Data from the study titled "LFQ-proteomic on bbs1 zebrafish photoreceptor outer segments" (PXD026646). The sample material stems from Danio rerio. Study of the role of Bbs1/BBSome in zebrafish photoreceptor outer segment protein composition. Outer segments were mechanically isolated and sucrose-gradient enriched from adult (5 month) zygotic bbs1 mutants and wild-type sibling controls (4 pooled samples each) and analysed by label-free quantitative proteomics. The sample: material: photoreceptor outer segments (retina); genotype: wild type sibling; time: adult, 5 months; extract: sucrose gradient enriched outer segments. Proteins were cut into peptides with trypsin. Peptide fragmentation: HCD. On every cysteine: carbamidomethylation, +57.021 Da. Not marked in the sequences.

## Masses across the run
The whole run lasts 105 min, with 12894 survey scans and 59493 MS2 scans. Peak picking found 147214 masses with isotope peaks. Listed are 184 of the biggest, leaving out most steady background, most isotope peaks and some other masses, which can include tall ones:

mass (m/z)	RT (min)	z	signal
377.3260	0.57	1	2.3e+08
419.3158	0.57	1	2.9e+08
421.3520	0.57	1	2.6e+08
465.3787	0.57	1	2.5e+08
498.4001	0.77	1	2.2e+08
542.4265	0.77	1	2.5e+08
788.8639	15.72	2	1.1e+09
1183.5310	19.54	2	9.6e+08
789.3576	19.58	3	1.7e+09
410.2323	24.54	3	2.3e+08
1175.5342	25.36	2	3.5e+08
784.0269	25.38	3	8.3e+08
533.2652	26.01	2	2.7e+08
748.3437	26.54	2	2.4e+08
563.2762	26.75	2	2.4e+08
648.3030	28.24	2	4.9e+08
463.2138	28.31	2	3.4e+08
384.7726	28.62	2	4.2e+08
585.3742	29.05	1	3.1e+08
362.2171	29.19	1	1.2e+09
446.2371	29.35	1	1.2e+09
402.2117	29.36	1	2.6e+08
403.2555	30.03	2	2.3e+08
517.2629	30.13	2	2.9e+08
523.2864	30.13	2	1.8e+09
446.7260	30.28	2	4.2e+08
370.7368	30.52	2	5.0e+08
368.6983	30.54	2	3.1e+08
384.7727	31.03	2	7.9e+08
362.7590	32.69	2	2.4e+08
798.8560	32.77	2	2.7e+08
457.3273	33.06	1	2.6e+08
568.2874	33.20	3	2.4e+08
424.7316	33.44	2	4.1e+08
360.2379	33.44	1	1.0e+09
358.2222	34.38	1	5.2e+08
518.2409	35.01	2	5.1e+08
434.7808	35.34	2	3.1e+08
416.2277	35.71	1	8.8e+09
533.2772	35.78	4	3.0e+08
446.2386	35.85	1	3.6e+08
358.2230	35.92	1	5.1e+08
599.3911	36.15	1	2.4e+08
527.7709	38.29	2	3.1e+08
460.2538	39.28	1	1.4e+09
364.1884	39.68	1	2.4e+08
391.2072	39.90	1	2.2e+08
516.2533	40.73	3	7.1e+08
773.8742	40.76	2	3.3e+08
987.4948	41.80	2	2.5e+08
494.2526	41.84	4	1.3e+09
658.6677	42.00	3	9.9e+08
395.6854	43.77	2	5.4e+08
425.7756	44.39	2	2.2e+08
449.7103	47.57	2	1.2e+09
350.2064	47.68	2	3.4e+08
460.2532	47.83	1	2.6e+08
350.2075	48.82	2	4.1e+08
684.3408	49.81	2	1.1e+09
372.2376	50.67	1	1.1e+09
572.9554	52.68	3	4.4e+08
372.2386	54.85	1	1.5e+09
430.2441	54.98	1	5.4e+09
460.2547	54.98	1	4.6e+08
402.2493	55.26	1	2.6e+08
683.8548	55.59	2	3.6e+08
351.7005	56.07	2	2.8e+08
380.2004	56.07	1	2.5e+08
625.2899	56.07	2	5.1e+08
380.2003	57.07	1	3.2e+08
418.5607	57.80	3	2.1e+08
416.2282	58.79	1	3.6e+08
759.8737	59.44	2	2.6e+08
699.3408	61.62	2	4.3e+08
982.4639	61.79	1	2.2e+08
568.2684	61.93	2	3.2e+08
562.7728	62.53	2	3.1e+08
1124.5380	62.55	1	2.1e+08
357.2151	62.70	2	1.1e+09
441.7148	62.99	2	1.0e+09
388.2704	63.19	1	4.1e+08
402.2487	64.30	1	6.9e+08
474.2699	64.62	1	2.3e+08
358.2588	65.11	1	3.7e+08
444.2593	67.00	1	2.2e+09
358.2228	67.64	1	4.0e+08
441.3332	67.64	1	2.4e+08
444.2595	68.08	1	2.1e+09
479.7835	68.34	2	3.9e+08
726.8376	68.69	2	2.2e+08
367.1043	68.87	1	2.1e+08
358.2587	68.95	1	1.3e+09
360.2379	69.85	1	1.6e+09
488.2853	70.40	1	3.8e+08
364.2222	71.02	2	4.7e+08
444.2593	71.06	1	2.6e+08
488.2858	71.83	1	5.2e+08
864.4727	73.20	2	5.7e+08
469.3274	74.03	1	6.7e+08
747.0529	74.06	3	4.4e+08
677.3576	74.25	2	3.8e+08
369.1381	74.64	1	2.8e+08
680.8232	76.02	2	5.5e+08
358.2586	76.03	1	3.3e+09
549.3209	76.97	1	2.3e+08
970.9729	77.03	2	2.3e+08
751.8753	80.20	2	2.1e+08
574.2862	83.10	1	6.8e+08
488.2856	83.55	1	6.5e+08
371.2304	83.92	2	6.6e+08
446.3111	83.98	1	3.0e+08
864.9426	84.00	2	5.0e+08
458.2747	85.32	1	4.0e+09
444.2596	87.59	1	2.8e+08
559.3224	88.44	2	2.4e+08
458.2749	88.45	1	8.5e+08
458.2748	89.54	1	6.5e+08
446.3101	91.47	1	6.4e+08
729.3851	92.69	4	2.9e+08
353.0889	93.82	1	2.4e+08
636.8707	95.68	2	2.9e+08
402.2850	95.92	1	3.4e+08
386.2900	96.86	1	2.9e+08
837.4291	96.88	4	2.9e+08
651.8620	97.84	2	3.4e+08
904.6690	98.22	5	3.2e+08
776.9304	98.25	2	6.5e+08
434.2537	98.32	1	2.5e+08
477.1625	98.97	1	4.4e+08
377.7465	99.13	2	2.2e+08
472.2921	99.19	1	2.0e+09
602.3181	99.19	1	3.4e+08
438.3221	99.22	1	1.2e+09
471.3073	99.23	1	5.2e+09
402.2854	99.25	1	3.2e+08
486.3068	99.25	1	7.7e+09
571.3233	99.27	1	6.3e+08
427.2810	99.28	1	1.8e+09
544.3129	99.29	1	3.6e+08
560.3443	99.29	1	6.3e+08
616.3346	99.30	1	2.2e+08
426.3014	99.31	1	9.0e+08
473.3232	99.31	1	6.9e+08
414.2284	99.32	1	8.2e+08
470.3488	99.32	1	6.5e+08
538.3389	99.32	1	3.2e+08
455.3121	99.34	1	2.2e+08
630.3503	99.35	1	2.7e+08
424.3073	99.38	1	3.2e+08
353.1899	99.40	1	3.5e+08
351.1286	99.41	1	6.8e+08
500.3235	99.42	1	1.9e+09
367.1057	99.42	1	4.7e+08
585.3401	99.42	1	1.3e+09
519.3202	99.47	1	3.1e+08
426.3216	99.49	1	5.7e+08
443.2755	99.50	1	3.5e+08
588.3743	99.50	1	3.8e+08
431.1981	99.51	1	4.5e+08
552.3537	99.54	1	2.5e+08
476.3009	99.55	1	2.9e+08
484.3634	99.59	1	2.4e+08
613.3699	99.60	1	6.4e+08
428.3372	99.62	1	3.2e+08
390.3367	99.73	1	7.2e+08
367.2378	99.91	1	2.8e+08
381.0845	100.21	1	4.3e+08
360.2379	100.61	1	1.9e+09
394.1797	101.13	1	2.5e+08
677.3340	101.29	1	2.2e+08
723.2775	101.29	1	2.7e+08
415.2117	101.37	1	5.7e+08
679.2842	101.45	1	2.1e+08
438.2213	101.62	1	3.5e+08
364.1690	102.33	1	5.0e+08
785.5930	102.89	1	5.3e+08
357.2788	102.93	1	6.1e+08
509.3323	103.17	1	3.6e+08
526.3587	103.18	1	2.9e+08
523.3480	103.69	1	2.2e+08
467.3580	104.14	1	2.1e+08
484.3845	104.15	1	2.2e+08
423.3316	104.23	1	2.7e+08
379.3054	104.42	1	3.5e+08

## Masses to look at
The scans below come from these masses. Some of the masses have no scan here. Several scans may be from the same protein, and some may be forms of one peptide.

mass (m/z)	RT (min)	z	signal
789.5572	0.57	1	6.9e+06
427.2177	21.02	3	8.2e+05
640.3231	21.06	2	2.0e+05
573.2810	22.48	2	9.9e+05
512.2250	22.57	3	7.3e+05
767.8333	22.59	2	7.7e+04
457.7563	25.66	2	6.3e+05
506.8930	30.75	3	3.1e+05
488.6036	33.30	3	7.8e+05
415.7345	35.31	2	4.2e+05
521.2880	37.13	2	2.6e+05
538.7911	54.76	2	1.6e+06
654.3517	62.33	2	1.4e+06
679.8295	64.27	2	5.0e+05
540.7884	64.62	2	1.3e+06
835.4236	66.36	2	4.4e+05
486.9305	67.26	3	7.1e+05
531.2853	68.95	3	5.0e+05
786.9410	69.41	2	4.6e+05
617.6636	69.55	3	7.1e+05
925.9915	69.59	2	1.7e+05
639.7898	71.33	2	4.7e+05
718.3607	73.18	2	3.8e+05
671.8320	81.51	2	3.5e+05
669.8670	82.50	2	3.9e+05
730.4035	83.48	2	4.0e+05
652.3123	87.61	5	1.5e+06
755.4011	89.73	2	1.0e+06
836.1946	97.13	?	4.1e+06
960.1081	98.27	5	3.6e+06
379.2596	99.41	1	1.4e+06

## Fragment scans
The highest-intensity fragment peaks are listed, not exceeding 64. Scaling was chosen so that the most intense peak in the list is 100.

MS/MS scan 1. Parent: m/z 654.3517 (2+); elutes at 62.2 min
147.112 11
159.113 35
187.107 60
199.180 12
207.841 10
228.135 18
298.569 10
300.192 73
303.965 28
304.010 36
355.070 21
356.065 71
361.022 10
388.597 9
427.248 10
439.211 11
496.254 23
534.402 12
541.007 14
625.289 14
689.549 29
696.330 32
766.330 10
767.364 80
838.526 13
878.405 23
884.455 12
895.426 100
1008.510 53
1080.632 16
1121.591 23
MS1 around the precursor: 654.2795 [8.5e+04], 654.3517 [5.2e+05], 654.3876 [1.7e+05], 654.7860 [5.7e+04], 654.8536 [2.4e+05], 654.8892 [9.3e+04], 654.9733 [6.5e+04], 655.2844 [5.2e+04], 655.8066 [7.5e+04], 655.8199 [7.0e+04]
Fragment annotation: a2+ (159.113), b2+ (187.107), b3+ (300.192), y8-H2O++ (439.211), y4+ (496.254), y5+ (625.289), y6+ (696.330), y7+ (767.364), y8-NH3+ (878.405), y8+ (895.426), y9+ (1008.510), y10+ (1121.591)
Assignment: SVLIQAAESAYR
Conf.: almost certain, 99%

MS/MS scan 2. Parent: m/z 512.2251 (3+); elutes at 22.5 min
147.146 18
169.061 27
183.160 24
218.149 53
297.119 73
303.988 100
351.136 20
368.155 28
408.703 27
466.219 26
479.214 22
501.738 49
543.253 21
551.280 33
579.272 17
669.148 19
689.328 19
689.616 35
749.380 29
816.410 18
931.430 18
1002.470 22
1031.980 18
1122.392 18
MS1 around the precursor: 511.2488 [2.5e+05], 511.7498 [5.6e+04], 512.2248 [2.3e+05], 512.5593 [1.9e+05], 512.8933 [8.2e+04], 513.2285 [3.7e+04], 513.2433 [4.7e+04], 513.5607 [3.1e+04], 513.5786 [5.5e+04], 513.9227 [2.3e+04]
Fragment annotation: b2-H2O+ (169.061), y2+ (218.149), b3-H2O+ (297.119), b4-H2O+ (368.155), y8++ (408.703), y9++ (466.219), y10++ (501.738), y5+ (551.280), y8+ (816.410), y9+ (931.430), y10+ (1002.470)
Assignment: EGQAM(ox)ADAGHFGEAK
Conf.: highly likely, 90%

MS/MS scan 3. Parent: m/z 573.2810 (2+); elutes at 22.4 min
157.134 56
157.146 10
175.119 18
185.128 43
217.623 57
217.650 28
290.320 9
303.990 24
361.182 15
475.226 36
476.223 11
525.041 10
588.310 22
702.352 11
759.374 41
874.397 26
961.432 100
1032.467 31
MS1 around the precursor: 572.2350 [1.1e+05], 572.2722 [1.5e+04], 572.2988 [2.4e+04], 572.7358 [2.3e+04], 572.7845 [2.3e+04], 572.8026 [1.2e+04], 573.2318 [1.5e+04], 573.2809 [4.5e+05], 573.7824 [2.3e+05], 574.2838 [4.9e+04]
Fragment annotation: a2+ (157.134), y1+ (175.119), b2+ (185.128), y3+ (361.182), y4+ (475.226), y5+ (588.310), y6+ (702.352), y7+ (759.374), y8+ (874.397), y9+ (961.432), y10+ (1032.467)
Assignment: LASDGNINADR
Conf.: almost certain, 99%

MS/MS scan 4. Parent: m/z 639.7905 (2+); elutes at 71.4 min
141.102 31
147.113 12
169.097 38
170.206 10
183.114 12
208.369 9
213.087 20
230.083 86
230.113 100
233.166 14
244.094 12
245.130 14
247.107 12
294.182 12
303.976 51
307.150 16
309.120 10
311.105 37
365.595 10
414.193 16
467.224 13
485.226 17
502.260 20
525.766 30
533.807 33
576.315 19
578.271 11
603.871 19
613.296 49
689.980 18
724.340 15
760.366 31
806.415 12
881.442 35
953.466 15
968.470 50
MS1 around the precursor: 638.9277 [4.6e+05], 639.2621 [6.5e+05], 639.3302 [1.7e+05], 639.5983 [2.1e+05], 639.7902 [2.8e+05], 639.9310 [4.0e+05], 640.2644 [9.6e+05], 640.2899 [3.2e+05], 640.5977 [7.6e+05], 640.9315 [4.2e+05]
Fragment annotation: y1+ (147.113), b2-CH4SO+ (247.107), y2+ (294.182), b2+ (311.105), y7+ (881.442), y8+ (968.470)
Assignment: YM(ox)SPEDFVFK
Conf.: highly likely, 90%

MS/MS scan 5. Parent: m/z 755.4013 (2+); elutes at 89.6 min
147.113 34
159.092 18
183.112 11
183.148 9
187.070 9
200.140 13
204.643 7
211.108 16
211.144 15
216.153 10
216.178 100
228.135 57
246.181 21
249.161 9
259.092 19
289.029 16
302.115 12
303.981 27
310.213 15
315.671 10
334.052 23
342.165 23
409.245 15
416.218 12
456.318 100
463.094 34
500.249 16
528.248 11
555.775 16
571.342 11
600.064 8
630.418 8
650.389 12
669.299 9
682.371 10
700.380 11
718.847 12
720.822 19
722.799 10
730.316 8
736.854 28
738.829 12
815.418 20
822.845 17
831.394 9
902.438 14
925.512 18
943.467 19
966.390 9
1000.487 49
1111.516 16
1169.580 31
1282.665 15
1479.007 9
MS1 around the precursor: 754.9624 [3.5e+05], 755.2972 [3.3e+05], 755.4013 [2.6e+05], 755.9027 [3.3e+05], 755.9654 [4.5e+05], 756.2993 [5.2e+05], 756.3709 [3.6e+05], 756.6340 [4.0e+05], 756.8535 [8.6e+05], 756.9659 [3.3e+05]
Fragment annotation: y1+ (147.113), a2+ (200.140), b2-NH3+ (211.108), b2+ (228.135), y2+ (246.181), y3+ (409.245), y5+ (650.389), y7+ (925.512), y9+ (1169.580), y10+ (1282.665)
Assignment: LNLDEFQQLYVK
Conf.: almost certain, 99%

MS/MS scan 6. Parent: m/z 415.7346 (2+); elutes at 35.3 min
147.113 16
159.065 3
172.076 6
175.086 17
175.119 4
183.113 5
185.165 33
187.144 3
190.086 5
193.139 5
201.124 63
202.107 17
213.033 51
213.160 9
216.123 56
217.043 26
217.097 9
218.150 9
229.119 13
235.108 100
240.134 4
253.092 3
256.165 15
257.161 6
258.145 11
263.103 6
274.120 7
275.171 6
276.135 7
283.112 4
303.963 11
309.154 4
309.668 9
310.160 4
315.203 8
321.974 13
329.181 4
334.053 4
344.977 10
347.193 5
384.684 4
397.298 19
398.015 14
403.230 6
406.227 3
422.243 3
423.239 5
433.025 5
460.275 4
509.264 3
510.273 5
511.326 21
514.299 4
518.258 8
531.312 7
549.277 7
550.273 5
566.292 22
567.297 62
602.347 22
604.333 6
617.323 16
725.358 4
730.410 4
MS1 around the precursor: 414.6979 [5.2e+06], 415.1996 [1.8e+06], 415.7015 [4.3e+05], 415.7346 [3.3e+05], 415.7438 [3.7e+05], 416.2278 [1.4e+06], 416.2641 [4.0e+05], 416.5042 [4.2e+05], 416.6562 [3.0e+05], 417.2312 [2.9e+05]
Fragment annotation: y1+ (147.113), a2+ (201.124), y2+ (218.150), b2+ (229.119), y3-H2O+ (329.181), y3+ (347.193), y4+ (460.275), y5+ (531.312), y6+ (602.347)
Assignment: DLAAIEAK
Conf.: almost certain, 99%

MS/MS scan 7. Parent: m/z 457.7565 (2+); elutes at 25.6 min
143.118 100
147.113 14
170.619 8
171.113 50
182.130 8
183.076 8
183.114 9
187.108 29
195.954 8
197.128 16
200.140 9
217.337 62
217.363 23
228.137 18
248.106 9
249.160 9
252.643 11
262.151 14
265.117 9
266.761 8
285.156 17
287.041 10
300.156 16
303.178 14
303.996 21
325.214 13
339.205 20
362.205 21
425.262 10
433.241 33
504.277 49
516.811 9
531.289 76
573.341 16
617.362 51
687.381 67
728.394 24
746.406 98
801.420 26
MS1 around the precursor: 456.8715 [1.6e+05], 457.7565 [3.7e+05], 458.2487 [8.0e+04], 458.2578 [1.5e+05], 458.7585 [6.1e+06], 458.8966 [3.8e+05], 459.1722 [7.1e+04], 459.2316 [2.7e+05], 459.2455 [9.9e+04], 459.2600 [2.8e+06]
Fragment annotation: a2+ (200.140), b2+ (228.137), b3+ (285.156), int. VEA (300.156), y3+ (303.178), y5+ (531.289), y7+ (687.381), y8+ (801.420)
Assignment: INGVVEAGR
Conf.: almost certain, 98%

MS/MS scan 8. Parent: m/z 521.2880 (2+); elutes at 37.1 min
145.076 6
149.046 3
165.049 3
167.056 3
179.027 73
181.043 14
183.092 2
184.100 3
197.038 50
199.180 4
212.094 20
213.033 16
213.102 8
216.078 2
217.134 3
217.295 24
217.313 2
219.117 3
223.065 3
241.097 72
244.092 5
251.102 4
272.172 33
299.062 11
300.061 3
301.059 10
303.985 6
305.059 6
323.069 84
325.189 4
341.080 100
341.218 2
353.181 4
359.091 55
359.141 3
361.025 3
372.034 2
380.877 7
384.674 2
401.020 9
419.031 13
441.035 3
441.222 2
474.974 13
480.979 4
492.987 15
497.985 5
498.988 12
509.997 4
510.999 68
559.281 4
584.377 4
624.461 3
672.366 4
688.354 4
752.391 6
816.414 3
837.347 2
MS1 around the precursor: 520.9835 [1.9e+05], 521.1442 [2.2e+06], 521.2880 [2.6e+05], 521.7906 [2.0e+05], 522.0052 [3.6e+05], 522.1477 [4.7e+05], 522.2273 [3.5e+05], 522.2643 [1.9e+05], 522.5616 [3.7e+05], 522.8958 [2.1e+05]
Fragment annotation: y2+ (272.172), b4-NH3+ (353.181), y5+ (559.281), y6+ (672.366), b8-H2O+ (752.391)
Assignment: QAGLLTADPR
Conf.: highly likely, 90%

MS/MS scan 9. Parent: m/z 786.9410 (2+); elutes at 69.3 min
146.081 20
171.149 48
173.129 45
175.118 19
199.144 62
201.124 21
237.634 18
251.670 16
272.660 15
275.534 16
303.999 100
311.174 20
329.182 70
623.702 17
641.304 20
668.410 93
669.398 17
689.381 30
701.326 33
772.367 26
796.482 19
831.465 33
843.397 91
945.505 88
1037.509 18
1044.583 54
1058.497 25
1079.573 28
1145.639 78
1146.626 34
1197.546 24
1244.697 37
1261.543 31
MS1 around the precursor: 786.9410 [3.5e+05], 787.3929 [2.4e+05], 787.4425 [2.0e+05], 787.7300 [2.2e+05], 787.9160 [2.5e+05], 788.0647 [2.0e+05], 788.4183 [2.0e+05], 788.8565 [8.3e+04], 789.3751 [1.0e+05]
Fragment annotation: a2+ (173.129), y1+ (175.118), b2+ (201.124), b3-H2O+ (311.174), b3+ (329.182), y6+ (668.410), y7+ (831.465), y8+ (945.505), y9+ (1044.583), y10+ (1145.639), y11+ (1244.697)
Assignment: TVQVTVNYPPVISR
Conf.: almost certain, 99%
Probably co-isolated: VVIGM(ox)DVAASEFYR, 2+, precursor 786.89. Ions: b2+ (199.144), y5+ (701.326), y6+ (772.367), y7+ (843.397), y11+ (1261.543)

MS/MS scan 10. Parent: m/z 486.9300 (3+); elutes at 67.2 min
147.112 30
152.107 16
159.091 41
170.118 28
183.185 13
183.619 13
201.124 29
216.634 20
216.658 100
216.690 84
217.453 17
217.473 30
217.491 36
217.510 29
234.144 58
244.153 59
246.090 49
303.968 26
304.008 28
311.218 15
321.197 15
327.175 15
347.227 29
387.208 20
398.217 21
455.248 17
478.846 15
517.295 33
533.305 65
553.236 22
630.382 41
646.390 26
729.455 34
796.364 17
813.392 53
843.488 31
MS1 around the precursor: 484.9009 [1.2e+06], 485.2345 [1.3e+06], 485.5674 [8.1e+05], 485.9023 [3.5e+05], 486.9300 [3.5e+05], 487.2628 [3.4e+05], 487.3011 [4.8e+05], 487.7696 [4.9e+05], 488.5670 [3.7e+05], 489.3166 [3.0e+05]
Fragment annotation: y1+ (147.112), immonium W (159.091), y2+ (234.144), y3+ (347.227), b3+ (398.217), y4+ (533.305), y5+ (646.390), b7-NH3+ (796.364), b7+ (813.392)
Assignment: FLHAQTDIWLSK
Conf.: almost certain, 99%

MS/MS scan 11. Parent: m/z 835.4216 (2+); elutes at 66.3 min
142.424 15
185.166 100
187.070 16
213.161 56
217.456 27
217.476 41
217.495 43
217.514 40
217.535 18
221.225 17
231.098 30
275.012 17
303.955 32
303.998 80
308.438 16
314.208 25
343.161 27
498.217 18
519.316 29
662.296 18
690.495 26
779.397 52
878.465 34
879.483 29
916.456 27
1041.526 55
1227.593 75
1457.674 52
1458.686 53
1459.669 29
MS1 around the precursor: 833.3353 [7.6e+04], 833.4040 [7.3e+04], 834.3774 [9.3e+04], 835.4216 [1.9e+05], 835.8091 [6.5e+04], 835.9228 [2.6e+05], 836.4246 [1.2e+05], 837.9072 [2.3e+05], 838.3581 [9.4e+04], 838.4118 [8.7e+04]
Fragment annotation: a2+ (185.166), int. EG (187.070), b2+ (213.161), int. TE (231.098), b3+ (314.208), y5+ (519.316), y7+ (779.397), y8+ (878.465), y9+ (1041.526), y11+ (1227.593), y13+ (1457.674), y13+ 13C (1458.686)
Assignment: IVTEGEYVEMTGITK
Conf.: almost certain, 99%

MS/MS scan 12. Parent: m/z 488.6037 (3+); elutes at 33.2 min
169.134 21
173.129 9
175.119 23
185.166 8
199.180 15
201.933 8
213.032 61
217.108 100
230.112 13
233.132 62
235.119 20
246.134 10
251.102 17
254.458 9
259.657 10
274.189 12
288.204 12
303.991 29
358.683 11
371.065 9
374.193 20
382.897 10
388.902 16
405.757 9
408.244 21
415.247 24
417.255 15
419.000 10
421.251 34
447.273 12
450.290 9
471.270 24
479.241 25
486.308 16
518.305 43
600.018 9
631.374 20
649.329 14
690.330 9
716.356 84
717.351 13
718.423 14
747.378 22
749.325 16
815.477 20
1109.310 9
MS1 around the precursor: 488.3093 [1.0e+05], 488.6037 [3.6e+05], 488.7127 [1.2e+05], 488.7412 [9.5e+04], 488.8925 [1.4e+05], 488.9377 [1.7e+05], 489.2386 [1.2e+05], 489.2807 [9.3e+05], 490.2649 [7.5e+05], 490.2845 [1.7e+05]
Fragment annotation: y1+ (175.119), y4++ (259.657), y10+++ (388.902), y7++ (408.244), y3+ (417.255), y11+++ (421.251), y4+ (518.305), y11++ (631.374), b6+ (649.329), y6+ (718.423), y7+ (815.477)
Assignment: SDPHIVPSITNKR
Conf.: almost certain, 99%

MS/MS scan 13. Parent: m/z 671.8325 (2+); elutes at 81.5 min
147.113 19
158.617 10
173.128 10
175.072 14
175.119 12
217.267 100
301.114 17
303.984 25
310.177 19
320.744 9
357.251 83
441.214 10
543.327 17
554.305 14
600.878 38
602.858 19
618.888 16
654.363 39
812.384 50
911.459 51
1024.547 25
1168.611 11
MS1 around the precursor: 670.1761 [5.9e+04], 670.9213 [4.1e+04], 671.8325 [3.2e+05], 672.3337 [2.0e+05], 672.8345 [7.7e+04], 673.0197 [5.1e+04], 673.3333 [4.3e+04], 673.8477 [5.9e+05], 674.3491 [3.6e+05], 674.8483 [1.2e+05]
Fragment annotation: y1+ (147.113), b2+ (175.072), b4-H2O+ (301.114), y2+ (310.177), y3+ (441.214), y4+ (554.305), y6+ (812.384), y7+ (911.459), y8+ (1024.547), y10+ (1168.611)
Assignment: SSGSLVEELMYK
Conf.: almost certain, 99%

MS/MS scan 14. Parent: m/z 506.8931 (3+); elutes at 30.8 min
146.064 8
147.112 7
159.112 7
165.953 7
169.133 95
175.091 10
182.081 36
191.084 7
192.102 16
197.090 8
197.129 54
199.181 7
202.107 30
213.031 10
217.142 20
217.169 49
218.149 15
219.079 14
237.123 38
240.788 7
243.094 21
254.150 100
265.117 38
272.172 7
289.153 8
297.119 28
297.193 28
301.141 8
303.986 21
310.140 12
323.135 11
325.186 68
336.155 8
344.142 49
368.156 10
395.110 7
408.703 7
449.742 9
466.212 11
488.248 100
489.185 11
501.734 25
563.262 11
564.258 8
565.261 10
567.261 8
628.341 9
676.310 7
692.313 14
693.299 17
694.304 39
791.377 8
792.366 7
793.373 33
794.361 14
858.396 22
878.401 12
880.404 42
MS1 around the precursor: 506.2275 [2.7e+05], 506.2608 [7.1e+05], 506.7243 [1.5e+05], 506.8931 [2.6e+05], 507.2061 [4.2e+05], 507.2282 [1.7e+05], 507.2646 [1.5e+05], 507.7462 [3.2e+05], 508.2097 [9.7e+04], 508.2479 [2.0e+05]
Against scan 2, the neutral mass is about 16.00 Da lighter. Recurring here: scan 2's y2+, y8++, y9++ and y10++.
Fragment annotation: y1+ (147.112), y2+ (218.149), b3-H2O+ (297.119), b4-H2O+ (368.156), y8++ (408.703), y9++ (466.212), y10++ (501.734)
Assignment: EGQAMADAGHFGEAK
Conf.: highly likely, 90%

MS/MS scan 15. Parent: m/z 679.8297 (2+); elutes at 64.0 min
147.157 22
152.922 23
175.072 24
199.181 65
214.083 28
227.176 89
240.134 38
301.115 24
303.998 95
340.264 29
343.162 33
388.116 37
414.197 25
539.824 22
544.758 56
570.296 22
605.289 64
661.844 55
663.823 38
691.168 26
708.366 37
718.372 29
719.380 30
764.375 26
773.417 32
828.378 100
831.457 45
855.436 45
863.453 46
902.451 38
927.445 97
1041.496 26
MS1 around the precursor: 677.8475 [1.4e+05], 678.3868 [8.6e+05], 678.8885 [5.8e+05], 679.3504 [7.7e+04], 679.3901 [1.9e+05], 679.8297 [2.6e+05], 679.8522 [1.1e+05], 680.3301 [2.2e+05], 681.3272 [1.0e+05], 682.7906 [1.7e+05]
Relative to scan 13, the neutral mass is about 15.99 Da heavier. The peaks in common include scan 13's b2+. Moved by the same mass: that scan's y4+ to 570.296, y6+ to 828.378, y7+ to 927.445.
Fragment annotation: b2+ (175.072), b3-H2O+ (214.083), b4-H2O+ (301.115), b5-H2O+ (414.197), y4+ (570.296), y6+ (828.378), y7-CH4SO+ (863.453), b9+ (902.451), y7+ (927.445)
Assignment: SSGSLVEELM(ox)YK
Conf.: highly likely, 90%

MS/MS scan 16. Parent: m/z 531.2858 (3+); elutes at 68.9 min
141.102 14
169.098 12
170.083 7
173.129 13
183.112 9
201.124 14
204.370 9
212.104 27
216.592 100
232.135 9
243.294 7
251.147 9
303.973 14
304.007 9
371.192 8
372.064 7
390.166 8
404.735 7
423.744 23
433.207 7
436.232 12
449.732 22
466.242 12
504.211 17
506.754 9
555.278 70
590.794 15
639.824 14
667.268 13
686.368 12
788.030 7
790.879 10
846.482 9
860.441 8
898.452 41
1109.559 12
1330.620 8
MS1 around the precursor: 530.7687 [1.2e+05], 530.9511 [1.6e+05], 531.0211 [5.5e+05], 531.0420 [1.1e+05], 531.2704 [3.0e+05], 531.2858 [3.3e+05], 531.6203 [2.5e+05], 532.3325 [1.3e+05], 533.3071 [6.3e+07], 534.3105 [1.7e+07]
Fragment annotation: a2+ (173.129), b2-H2O+ (183.112), b2+ (201.124), y4+ (436.232), y8++ (449.732), y9++ (506.754), y10++ (555.278), y11++ (590.794), y6+ (686.368), y8+ (898.452), y10+ (1109.559)
Assignment: ISLPAPNPDHIGGFR selected as M+1
Conf.: almost certain, 99%

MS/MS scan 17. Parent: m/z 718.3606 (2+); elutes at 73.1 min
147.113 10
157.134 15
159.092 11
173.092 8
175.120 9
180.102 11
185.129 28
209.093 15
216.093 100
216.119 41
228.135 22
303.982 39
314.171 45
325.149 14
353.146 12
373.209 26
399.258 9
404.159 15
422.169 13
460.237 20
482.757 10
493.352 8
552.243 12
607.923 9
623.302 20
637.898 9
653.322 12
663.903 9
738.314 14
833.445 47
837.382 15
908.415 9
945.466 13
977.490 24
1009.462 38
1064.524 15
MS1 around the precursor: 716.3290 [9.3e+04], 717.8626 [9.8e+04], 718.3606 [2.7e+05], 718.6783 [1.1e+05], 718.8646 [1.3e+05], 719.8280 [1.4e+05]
Fragment annotation: y1+ (147.113), a2+ (157.134), immonium W (159.092), b2+ (185.129), b3+ (314.171), y5+ (738.314), y6+ (837.382), y7+ (908.415), y8-CH4SO+ (945.466), y8+ (1009.462)
Assignment: LAEITAVWEEM(ox)K
Conf.: almost certain, 99%

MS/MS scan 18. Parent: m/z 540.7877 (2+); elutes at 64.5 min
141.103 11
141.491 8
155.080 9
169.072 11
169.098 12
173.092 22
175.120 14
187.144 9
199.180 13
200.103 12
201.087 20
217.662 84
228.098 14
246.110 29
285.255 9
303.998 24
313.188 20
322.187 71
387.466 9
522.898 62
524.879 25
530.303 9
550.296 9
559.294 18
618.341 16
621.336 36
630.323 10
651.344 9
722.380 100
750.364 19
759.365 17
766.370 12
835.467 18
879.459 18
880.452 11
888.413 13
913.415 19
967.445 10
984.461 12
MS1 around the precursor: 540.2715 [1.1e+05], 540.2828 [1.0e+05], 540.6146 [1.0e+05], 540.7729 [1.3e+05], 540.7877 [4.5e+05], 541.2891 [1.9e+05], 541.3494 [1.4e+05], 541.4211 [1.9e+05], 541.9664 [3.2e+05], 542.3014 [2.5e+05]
Fragment annotation: y1+ (175.120), b3-H2O+ (228.098), b3+ (246.110), y2+ (322.187), y4+ (550.296), y5+ (621.336), y6+ (722.380), y7+ (835.467)
Assignment: SGTITALDFR
Conf.: almost certain, 99%

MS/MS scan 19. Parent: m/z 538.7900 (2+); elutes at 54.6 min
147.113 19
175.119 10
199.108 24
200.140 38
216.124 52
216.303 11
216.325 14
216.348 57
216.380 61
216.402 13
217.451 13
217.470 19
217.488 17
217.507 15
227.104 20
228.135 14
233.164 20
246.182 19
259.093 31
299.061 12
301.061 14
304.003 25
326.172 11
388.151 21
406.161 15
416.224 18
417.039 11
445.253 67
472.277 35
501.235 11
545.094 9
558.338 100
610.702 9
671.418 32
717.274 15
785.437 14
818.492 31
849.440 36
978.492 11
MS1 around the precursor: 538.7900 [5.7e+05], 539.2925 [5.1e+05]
Fragment annotation: y1+ (175.119), b2+ (259.093), b3-H2O+ (388.151), b3+ (406.161), y4+ (445.253), b4-H2O+ (501.235), y5+ (558.338), y6+ (671.418), y7+ (818.492)
Assignment: EEFIIAAQR
Conf.: almost certain, 99%

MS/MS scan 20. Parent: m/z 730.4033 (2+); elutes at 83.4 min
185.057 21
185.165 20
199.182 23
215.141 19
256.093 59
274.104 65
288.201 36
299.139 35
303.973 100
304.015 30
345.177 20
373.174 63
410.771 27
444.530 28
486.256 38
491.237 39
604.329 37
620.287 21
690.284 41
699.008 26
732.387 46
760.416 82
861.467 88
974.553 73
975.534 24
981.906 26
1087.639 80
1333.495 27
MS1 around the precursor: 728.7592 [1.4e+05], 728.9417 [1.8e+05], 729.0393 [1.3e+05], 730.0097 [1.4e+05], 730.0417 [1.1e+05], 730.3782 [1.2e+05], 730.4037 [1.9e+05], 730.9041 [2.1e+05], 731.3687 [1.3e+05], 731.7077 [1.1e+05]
Fragment annotation: b2-H2O+ (185.057), int. LT (215.141), b3-H2O+ (256.093), b3+ (274.104), a4+ (345.177), b4+ (373.174), b5+ (486.256), y5+ (604.329), y7+ (760.416), y8+ (861.467), y9+ (974.553), y10+ (1087.639)
Assignment: DSAVLLTGVLDQTK
Conf.: almost certain, 99%

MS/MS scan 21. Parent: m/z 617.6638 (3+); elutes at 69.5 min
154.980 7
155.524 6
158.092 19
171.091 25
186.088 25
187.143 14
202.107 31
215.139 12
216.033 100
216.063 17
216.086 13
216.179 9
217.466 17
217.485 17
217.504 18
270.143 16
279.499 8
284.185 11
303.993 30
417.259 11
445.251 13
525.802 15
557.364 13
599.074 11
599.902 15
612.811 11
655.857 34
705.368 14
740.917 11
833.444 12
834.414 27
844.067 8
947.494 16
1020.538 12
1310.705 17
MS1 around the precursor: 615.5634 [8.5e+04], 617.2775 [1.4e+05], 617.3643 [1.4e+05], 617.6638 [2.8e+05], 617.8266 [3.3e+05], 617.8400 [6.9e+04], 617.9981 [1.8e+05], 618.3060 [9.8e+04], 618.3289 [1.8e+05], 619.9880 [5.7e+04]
Fragment annotation: a2+ (158.092), b2+ (186.088), y9++ (525.802), y5+ (557.364), y11++ (655.857), y13++ (740.917), y15++ (833.444), y11+ (1310.705)
Assignment: NAGQGIPYHNEIPISLK
Conf.: highly likely, 90%

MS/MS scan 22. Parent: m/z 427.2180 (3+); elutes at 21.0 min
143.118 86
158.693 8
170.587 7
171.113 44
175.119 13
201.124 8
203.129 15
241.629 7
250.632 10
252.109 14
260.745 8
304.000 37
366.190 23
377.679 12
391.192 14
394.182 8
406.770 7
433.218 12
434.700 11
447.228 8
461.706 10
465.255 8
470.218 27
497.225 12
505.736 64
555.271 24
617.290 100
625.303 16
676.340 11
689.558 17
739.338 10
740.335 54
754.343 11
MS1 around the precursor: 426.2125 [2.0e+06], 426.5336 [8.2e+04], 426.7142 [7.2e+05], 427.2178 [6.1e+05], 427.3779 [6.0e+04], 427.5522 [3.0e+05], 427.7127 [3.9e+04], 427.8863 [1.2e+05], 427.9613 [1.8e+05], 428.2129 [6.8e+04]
Fragment annotation: a2+ (143.118), b2+ (171.113), y1+ (175.119), y4-NH3++ (252.109), y6++ (377.679), y3+ (391.192), int. AANH (394.182), y7++ (434.700), y8-NH3++ (461.706), y8++ (470.218), y9-NH3++ (497.225), y9++ (505.736), y10++ (555.271), y5+ (617.290), y6+ (754.343)
Assignment: GLVAANHPESER
Conf.: almost certain, 99%

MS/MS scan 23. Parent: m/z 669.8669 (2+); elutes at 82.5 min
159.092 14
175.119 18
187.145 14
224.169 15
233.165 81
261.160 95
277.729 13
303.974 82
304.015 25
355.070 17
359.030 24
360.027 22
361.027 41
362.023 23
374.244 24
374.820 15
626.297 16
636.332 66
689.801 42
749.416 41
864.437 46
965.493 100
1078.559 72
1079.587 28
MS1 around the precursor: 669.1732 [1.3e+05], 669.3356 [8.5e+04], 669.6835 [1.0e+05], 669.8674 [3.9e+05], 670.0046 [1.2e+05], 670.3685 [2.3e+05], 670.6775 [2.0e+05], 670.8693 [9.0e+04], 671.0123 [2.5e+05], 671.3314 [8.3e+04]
Fragment annotation: y1+ (175.119), a2+ (233.165), b2+ (261.160), b3+ (374.244), y6+ (636.332), y7+ (749.416), y8+ (864.437), y9+ (965.493)
Assignment: LFLTDISSSSLR
Conf.: almost certain, 99%

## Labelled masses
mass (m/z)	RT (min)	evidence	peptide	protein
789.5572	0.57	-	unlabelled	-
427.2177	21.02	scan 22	GLVAANHPESER	sptbn1
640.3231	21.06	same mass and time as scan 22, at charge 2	GLVAANHPESER	sptbn1
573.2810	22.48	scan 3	LASDGNINADR	sptbn1
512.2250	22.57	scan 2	EGQAM(ox)ADAGHFGEAK	sptbn1
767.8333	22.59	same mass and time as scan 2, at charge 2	EGQAM(ox)ADAGHFGEAK	sptbn1
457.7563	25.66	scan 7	INGVVEAGR	sptbn1
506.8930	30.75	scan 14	EGQAMADAGHFGEAK	sptbn1
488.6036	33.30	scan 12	SDPHIVPSITNKR	cox5ba
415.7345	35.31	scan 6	DLAAIEAK	sptbn1
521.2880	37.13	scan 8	QAGLLTADPR	mrps9
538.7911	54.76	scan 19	EEFIIAAQR	slc25a13
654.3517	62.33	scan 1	SVLIQAAESAYR	slc25a13
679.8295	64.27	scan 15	SSGSLVEELM(ox)YK	slc25a13
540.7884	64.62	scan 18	SGTITALDFR	slc25a13
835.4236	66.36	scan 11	IVTEGEYVEMTGITK	opcml
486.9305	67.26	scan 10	FLHAQTDIWLSK	slc25a13
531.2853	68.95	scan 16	ISLPAPNPDHIGGFR selected as M+1	slc25a13
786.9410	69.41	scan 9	TVQVTVNYPPVISR	opcml
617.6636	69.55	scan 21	NAGQGIPYHNEIPISLK	sptbn1
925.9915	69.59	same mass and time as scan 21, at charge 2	NAGQGIPYHNEIPISLK	sptbn1
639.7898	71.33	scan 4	YM(ox)SPEDFVFK	slc25a13
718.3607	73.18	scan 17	LAEITAVWEEM(ox)K	sptbn1
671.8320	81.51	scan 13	SSGSLVEELMYK	slc25a13
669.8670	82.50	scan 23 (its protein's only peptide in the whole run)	LFLTDISSSSLR	ndufaf5 (rests on one peptide)
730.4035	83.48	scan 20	DSAVLLTGVLDQTK	slc25a13
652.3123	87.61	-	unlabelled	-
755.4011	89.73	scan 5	LNLDEFQQLYVK	a variant or close relative of vsnl1b
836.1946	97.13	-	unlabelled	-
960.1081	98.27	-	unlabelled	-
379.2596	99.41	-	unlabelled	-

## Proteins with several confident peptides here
- Scans 1, 4, 10, 13, 15, 16, 18, 19 and 20: 8 peptides of Electrogenic aspartate/glutamate antiporter SLC25A13, mitochondrial isoform X1 (slc25a13, A0AC58I1A9). These scans cover residues 32-67, 173-182, 250-258, 318-329, 359-370 and 625-639 of its 667 residues.
- Scans 2, 3, 6, 7, 14, 17, 21 and 22: 7 peptides of Spectrin beta chain (sptbn1, A0AB13A3L2). These scans cover residues 621-635, 925-932, 958-969, 1146-1154, 1156-1166, 1577-1588 and 2146-2162 of its 2272 residues.
- Scans 9 and 11: 2 peptides of Opioid-binding protein/cell adhesion molecule precursor (opcml, Q642G9). These scans cover residues 176-190 and 211-224 of its 342 residues.